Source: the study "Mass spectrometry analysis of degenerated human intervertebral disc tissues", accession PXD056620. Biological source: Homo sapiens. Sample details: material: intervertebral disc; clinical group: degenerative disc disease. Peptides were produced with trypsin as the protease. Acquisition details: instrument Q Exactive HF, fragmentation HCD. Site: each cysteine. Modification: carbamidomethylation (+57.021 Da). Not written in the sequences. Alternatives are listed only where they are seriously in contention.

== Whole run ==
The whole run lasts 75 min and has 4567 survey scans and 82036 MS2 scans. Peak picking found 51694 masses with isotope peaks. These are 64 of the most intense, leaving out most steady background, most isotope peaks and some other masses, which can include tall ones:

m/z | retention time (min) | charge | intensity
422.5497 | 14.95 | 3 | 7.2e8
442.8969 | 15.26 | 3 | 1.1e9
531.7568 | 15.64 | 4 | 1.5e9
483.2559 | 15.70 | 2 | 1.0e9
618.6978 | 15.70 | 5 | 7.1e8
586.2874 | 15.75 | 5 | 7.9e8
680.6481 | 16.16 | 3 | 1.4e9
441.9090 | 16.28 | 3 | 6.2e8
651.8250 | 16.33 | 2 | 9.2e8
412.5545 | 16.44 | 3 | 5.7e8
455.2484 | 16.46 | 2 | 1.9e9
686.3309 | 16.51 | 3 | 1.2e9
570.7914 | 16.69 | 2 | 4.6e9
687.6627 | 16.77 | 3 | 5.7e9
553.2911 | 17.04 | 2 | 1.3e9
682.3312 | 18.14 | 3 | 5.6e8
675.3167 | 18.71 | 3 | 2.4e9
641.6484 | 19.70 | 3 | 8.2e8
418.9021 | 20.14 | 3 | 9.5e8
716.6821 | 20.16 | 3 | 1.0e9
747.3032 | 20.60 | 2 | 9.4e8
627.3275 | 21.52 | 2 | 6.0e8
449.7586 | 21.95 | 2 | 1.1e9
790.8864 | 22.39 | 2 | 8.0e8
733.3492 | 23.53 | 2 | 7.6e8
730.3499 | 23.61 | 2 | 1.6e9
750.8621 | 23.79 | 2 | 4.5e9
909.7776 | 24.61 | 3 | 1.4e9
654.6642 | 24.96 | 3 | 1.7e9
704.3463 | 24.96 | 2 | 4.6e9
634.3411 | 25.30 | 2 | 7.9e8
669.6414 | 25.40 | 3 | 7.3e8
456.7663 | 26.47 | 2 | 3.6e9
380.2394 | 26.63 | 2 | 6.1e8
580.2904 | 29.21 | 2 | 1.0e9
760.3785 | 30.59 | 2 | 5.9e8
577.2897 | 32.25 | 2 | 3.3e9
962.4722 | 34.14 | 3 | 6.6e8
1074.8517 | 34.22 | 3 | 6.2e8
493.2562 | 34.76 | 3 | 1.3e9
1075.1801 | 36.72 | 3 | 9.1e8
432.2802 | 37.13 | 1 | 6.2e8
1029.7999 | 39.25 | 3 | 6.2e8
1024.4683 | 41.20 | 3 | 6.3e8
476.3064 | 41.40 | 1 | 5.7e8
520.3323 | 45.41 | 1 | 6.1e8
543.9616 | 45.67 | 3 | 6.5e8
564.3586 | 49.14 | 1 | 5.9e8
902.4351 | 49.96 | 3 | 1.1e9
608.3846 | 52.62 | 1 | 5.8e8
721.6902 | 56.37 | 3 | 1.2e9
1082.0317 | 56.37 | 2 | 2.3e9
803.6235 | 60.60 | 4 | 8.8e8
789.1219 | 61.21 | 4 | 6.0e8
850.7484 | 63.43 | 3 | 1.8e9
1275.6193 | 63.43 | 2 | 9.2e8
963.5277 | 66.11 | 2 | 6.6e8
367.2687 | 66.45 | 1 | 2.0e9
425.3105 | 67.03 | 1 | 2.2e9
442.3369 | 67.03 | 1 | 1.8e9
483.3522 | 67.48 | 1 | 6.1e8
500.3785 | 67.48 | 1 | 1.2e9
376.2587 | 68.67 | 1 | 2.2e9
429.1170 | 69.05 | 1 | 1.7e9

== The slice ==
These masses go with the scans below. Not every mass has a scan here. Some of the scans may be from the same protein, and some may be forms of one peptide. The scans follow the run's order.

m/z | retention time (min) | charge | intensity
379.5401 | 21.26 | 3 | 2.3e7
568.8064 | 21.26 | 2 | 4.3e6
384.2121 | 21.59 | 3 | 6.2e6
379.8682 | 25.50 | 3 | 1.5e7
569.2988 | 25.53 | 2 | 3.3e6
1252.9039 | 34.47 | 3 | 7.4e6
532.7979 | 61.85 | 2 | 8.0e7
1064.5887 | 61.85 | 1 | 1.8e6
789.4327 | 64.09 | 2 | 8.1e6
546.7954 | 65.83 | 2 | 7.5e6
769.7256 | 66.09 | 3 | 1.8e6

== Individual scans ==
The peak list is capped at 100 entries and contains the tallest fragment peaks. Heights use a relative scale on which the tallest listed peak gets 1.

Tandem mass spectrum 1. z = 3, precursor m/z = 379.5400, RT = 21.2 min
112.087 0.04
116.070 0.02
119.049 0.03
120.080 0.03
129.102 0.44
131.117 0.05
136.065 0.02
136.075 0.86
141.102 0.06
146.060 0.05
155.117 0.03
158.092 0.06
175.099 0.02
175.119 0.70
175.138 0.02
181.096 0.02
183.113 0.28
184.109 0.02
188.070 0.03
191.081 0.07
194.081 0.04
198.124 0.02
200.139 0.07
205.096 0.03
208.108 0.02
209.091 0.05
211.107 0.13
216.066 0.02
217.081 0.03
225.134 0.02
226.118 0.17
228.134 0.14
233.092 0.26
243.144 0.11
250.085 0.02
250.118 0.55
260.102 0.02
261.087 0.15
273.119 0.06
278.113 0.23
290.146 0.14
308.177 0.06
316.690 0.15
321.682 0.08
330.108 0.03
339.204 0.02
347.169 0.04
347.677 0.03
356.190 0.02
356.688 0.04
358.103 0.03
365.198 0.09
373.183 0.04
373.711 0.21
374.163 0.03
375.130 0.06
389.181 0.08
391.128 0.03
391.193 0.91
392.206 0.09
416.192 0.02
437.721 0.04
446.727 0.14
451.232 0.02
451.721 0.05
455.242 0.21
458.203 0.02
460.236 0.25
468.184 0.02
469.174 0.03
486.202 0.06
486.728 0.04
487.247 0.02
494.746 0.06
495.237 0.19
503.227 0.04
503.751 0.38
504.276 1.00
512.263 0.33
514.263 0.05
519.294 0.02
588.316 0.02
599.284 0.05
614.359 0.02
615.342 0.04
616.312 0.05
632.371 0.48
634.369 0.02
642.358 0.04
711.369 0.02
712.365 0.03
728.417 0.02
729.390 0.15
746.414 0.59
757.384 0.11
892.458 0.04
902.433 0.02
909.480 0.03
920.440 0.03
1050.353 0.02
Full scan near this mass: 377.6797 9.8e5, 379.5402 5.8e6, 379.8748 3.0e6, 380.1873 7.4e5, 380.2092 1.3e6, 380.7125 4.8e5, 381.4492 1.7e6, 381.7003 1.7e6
Best match: LNYNKLTDR, 0.99
From: Prolargin (PRELP, P51888)
Ion assignments: 112.087: imm R-NH3, 136.075: imm Y, 158.092: y_1-NH3, 175.119: y_1, 200.139: a_2, 211.107: b_2-NH3, 217.081: int. TD, 228.134: b_2, 243.144: int. NK, 250.118: int. NY-CO, 273.119: y_2-NH3, 278.113: int. NY, 290.146: y_2, 308.177: y_5-NH3++, 316.690: y_5++, 365.198: b_6-NH3++, 373.183: b_3-H2O, 373.711: b_6++, 374.163: y_3-NH3, 391.193: b_3, 446.727: y_7-NH3++, 455.242: y_7++, 487.247: y_4-NH3, 503.751: y_8-NH3++, 504.276: y_4, 512.263: y_8++, 519.294: int. YNKL, 614.359: y_5-H2O, 615.342: y_5-NH3, 616.312: b_5-NH3, 632.371: y_5, 729.390: b_6-NH3, 746.414: b_6, 892.458: y_7-NH3, 909.480: y_7

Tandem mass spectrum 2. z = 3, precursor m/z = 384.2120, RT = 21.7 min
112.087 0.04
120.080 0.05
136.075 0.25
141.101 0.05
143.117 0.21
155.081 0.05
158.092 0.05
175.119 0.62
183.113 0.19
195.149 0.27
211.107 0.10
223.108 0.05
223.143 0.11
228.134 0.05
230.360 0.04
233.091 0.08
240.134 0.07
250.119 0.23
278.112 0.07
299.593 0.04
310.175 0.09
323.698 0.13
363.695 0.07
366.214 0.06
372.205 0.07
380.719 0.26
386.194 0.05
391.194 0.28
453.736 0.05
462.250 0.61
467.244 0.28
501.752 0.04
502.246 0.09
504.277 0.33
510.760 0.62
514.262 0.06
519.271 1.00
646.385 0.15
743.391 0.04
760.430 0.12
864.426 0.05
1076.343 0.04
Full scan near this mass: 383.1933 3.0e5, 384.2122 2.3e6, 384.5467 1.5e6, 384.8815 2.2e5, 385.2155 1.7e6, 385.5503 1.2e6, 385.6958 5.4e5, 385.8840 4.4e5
Compared with scan 1, the neutral mass is about 14.02 Da heavier. Shared peaks include that scan's b_2, b_3, y_1 and y_4. Shifted by that mass, divided by the ion's charge: scan 1's b_6 to 760.430, b_6++ to 380.719, y_5 to 646.385, y_5++ to 323.698, y_7++ to 462.250.
Best match: LNYNK(me)LTDR, 0.90
From: Prolargin (PRELP, P51888)
Ion assignments: 112.087: imm R-NH3, 136.075: imm Y, 158.092: y_1-NH3, 175.119: y_1, 211.107: b_2-NH3, 228.134: b_2, 250.119: int. NY-CO, 278.112: int. NY, 323.698: y_5++, 372.205: b_6-NH3++, 380.719: b_6++, 391.194: b_3, 453.736: y_7-NH3++, 462.250: y_7++, 504.277: y_4, 510.760: y_8-NH3++, 519.271: y_8++, 646.385: y_5, 760.430: b_6

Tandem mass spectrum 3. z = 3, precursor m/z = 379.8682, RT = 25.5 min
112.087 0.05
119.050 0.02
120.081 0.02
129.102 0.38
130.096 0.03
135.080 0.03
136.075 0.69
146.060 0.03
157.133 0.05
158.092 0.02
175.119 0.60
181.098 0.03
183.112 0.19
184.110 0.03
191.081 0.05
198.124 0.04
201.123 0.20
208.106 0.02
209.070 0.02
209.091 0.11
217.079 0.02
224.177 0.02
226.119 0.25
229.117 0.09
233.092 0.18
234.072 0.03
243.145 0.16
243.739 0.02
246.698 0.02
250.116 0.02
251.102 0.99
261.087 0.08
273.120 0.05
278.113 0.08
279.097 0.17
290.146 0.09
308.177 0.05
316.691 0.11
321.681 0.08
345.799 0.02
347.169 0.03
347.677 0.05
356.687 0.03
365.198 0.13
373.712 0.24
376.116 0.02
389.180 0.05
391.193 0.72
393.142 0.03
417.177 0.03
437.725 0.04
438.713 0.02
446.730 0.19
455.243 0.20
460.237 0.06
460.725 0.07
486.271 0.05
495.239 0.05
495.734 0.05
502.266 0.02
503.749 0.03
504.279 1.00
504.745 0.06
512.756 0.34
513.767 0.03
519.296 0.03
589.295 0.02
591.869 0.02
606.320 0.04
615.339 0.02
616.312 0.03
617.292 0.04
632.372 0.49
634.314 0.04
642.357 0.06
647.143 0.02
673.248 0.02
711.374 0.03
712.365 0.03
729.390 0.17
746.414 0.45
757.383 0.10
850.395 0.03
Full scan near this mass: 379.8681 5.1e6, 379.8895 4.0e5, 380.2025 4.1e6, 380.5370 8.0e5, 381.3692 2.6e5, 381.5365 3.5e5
Relative to scan 1, this peptide measures about 0.98 Da heavier. Recurring here: scan 1's y_1, y_2, y_4, y_5, y_5++ and y_7++. Moved by the same mass, divided by the ion's charge: scan 1's b_2 to 229.117, y_8++ to 512.756.
Best match: LN(deam)YNKLTDR, 0.99
From: Prolargin (PRELP, P51888)
Ion assignments: 112.087: imm R-NH3, 136.075: imm Y, 158.092: y_1-NH3, 175.119: y_1, 201.123: a_2, 229.117: b_2, 243.145: int. NK, 250.116: int. YN-CO, 251.102: int. N(deam)Y-CO, 273.120: y_2-NH3, 278.113: int. YN, 279.097: int. N(deam)Y, 290.146: y_2, 308.177: y_5-NH3++, 316.691: y_5++, 365.198: b_6-H2O++, 373.712: y_6++, 391.193: y_3, 393.142: int. N(deam)YN, 446.730: y_7-NH3++, 455.243: y_7++, 486.271: y_4-H2O, 503.749: y_8-H2O++, 504.279: y_4, 512.756: y_8++, 519.296: int. YNKL, 606.320: a_5, 616.312: b_5-H2O, 617.292: b_5-NH3, 632.372: y_5, 634.314: b_5, 729.390: b_6-H2O, 746.414: y_6

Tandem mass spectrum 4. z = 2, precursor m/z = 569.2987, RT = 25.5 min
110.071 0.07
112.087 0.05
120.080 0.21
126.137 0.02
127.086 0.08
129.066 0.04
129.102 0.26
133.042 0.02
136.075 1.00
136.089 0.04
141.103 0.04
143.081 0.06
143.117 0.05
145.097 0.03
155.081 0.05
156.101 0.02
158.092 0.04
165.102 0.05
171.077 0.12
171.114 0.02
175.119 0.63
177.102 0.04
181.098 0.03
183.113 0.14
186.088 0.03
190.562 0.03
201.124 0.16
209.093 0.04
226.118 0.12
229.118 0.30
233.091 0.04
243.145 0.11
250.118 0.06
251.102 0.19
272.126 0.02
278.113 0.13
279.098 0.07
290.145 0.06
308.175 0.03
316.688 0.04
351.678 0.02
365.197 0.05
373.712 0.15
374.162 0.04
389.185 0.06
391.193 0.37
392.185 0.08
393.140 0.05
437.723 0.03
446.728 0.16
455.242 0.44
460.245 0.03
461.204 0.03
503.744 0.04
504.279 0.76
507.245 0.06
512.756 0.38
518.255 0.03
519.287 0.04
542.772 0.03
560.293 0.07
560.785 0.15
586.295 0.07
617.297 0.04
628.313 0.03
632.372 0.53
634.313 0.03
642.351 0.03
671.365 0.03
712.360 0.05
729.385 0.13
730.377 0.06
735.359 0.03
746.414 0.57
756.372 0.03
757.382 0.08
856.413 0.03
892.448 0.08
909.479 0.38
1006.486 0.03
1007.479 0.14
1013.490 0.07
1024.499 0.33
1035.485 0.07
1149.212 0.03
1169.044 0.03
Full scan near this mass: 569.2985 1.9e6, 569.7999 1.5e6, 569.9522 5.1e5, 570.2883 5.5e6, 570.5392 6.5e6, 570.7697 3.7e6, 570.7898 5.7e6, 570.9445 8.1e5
The same neutral mass as scan 3, in a different charge state and at about the same time. Recurring here: scan 3's y_3, y_4, y_5, y_5++, y_6, y_6++, y_7++ and y_8++.
Best match: LN(deam)YNKLTDR, 0.99
From: Prolargin (PRELP, P51888)
Ion assignments: 112.087: imm R-NH3, 136.075: imm Y, 158.092: y_1-NH3, 175.119: y_1, 201.124: a_2, 229.118: b_2, 243.145: int. NK, 250.118: int. YN-CO, 251.102: int. N(deam)Y-CO, 278.113: int. YN, 279.098: int. N(deam)Y, 290.145: y_2, 308.175: y_5-NH3++, 316.688: y_5++, 365.197: b_6-H2O++, 373.712: y_6++, 391.193: y_3, 392.185: b_3, 393.140: int. N(deam)YN, 446.728: y_7-NH3++, 455.242: y_7++, 504.279: y_4, 512.756: y_8++, 560.293: precursor-H2O++, 560.785: precursor-NH3++, 617.297: b_5-NH3, 632.372: y_5, 634.313: b_5, 729.385: b_6-H2O, 730.377: b_6-NH3, 746.414: y_6, 892.448: y_7-NH3, 909.479: y_7, 1006.486: y_8-H2O, 1007.479: y_8-NH3, 1024.499: y_8

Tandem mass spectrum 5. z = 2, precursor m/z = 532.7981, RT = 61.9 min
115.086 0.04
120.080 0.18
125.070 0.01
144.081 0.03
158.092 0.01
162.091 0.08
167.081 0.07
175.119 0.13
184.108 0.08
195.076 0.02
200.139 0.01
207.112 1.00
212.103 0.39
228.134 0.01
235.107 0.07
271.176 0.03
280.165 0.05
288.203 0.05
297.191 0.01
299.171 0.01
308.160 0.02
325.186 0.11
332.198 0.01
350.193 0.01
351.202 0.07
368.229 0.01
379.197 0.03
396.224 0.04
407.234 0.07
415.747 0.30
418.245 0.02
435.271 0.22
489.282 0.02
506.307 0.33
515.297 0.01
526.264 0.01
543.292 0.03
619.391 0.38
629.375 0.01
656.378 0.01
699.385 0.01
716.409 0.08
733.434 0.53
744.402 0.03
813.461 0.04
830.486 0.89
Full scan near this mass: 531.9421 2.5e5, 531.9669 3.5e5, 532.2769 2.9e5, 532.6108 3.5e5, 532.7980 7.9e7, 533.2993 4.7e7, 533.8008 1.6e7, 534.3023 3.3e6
Best match: SFPNLAFIR, 0.99
From: Prolargin (PRELP, P51888)
Ion assignments: 120.080: imm F, 158.092: y_1-NH3, 175.119: y_1, 184.108: int. PN-CO, 200.139: int. NL-CO, 207.112: a_2, 212.103: int. PN, 228.134: int. NL, 235.107: b_2, 271.176: y_2-NH3, 288.203: y_2, 299.171: int. NLA, 325.186: int. PNL, 332.198: int. LAF, 396.224: int. PNLA, 407.234: y_7-NH3++, 415.747: y_7++, 418.245: y_3-NH3, 435.271: y_3, 489.282: y_8++, 506.307: y_4, 543.292: int. PNLAF, 619.391: y_5, 656.378: int. PNLAFI, 716.409: y_6-NH3, 733.434: y_6, 813.461: y_7-NH3, 830.486: y_7

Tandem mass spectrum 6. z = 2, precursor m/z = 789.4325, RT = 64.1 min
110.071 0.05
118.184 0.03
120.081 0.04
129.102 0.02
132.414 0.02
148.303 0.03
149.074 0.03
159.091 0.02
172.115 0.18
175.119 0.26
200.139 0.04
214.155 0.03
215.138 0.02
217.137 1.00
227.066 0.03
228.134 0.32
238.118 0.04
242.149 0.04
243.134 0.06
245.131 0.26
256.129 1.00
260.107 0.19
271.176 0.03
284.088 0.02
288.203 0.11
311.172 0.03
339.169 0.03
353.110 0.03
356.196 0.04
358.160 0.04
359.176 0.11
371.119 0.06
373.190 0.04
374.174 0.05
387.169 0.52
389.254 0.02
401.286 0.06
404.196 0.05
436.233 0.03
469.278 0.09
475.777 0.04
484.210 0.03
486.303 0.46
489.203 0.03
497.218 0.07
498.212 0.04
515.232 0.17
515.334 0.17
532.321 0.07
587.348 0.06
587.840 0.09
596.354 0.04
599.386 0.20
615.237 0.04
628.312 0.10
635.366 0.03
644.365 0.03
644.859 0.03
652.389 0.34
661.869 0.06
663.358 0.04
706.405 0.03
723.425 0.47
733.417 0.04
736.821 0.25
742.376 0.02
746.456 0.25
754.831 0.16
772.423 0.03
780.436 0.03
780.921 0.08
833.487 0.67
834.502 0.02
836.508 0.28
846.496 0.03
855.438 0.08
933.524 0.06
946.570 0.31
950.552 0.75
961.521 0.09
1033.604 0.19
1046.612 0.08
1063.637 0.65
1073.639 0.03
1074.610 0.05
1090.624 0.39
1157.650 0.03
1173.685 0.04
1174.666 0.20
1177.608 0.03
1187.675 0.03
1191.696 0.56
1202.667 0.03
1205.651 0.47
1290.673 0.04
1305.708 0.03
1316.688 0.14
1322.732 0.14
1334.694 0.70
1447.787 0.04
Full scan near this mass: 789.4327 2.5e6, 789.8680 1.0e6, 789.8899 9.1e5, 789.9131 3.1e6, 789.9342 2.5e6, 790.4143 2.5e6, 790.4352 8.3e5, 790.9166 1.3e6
Best match: (fo)-NLMQLNLAHNILR, 0.85; or another sequence or form, 0.15
From: Prolargin (PRELP, P51888)
Ion assignments: 110.071: imm H, 175.119: y_1, 214.155: int. QL-CO, 217.137: int. LM-CO, 228.134: a_2, 238.118: b_2-H2O, 242.149: int. QL, 245.131: int. LM, 256.129: b_2, 260.107: int. MQ, 271.176: y_2-NH3, 288.203: y_2, 359.176: a_3, 373.190: int. LMQ, 387.169: b_3, 401.286: y_3, 436.233: int. NLAH, 469.278: int. QLNL, 475.777: y_8++, 497.218: b_4-H2O, 515.232: b_4, 515.334: y_4, 532.321: y_9++, 587.840: y_10-NH3++, 596.354: y_10++, 628.312: b_5, 635.366: y_5-NH3, 652.389: y_5, 661.869: y_11++, 706.405: y_6-NH3, 723.425: y_6, 780.921: precursor-NH3++, 836.508: y_7, 855.438: b_7, 933.524: y_8-NH3, 950.552: y_8, 1046.612: y_9-NH3, 1063.637: y_9, 1174.666: y_10-NH3, 1191.696: y_10, 1290.673: b_11, 1305.708: y_11-NH3, 1322.732: y_11

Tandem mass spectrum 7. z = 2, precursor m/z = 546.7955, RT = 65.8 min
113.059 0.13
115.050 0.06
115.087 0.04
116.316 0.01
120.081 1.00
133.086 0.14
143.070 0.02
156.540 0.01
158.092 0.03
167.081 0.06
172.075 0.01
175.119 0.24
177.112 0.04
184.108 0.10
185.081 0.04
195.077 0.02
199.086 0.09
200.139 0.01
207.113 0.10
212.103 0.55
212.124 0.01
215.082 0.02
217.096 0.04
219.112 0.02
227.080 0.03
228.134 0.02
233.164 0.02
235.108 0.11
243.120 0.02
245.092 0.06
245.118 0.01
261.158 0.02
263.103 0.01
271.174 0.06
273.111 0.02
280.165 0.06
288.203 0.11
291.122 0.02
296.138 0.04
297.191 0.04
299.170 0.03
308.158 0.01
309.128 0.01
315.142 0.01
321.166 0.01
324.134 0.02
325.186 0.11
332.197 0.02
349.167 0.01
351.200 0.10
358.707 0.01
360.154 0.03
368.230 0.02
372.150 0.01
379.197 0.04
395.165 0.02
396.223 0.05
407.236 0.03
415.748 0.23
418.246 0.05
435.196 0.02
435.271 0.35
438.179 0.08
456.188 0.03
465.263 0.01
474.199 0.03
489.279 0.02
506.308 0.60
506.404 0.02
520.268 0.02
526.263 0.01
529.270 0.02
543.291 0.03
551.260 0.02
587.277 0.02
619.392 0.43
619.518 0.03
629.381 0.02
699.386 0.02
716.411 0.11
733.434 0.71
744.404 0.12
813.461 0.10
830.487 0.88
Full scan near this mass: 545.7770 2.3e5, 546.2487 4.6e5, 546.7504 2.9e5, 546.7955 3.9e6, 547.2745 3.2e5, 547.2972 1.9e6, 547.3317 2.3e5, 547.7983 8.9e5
Against scan 5, this peptide measures about 27.99 Da heavier. Recurring here: that scan's y_2, y_3, y_4, y_5, y_6, y_7, y_7++ and y_8++. Shifted by that mass: scan 5's b_2 to 263.103.
Best match: (fo)-SFPNLAFIR, 0.90
From: Prolargin (PRELP, P51888)
Ion assignments: 120.081: imm F, 158.092: y_1-NH3, 175.119: y_1, 184.108: int. PN-CO, 200.139: int. NL-CO, 212.103: int. PN, 219.112: int. AF, 228.134: int. NL, 233.164: int. FI-CO, 235.108: a_2, 245.092: b_2-H2O, 261.158: int. FI, 263.103: b_2, 271.174: y_2-NH3, 288.203: y_2, 299.170: int. NLA, 325.186: int. PNL, 332.197: int. LAF, 358.707: y_6-NH3++, 360.154: b_3, 396.223: int. PNLA, 407.236: y_7-NH3++, 415.748: y_7++, 418.246: y_3-NH3, 435.271: y_3, 456.188: b_4-H2O, 474.199: b_4, 489.279: y_8++, 506.308: y_4, 543.291: int. PNLAF, 587.277: b_5, 619.392: y_5, 716.411: y_6-NH3, 733.434: y_6, 813.461: y_7-NH3, 830.487: y_7

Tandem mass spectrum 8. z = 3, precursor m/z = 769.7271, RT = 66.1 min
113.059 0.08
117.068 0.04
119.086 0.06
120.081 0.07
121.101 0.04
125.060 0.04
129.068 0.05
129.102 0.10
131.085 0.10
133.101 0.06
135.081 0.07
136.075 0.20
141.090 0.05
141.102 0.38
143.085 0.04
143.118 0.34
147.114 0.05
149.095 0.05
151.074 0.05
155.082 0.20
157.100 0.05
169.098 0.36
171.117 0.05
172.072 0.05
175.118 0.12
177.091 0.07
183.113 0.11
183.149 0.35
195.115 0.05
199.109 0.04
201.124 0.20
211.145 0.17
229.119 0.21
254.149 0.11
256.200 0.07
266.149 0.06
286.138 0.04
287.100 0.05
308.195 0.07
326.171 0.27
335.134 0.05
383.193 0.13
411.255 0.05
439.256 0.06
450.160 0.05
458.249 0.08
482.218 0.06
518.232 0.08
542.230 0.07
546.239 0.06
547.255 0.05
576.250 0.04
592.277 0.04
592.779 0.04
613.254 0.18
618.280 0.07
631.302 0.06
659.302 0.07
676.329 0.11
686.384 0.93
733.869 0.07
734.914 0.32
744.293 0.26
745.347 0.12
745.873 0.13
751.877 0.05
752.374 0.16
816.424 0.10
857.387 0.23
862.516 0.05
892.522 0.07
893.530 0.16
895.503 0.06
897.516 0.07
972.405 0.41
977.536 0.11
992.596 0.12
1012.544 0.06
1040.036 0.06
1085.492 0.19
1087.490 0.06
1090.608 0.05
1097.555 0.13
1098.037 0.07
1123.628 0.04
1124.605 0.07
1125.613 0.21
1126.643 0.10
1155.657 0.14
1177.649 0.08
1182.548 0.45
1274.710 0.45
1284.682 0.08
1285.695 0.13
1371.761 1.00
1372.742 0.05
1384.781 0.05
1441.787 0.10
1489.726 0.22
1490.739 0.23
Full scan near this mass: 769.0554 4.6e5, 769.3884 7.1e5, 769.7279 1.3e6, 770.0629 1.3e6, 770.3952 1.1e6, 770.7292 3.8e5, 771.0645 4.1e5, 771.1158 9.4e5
Best match: LDGNYLK(me)PPIPLDLMMCFR, 0.85; or another sequence or form, 0.15
From: Prolargin (PRELP, P51888)
Ion assignments: 120.081: imm F, 136.075: imm Y, 175.118: y_1, 201.124: a_2, 229.119: b_2, 286.138: b_3, 287.100: int. DGN, 308.195: int. PPI, 326.171: int. PLD, 335.134: int. GNY, 439.256: int. IPLD, 450.160: int. DGNY, 458.249: b_8++, 482.218: y_3, 613.254: y_4, 659.302: b_6-NH3, 676.329: b_6, 744.293: y_5, 816.424: y_13++, 857.387: y_6, 972.405: y_7, 1012.544: b_9, 1040.036: y_17++, 1085.492: y_8, 1097.555: y_18++, 1125.613: b_10, 1182.548: y_9, 1489.726: y_12, 1490.739: y_12 isotope

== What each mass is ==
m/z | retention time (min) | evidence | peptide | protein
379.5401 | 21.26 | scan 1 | LNYNKLTDR | PRELP
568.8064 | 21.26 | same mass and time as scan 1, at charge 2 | LNYNKLTDR | PRELP
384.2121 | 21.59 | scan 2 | LNYNK(me)LTDR | PRELP
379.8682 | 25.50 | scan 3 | LN(deam)YNKLTDR | PRELP
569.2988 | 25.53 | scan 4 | LN(deam)YNKLTDR | PRELP
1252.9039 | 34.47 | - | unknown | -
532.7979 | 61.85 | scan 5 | SFPNLAFIR | PRELP
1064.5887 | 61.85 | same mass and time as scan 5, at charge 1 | SFPNLAFIR | PRELP
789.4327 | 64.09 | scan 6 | (fo)-NLMQLNLAHNILR | PRELP
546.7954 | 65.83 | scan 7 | (fo)-SFPNLAFIR | PRELP
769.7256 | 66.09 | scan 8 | LDGNYLK(me)PPIPLDLMMCFR | PRELP

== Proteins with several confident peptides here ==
- Scans 1, 2, 3, 4, 5, 6, 7 and 8: 4 peptides of Prolargin (PRELP, P51888). These scans cover residues 222-234, 264-281 and 357-375 of its 382 residues.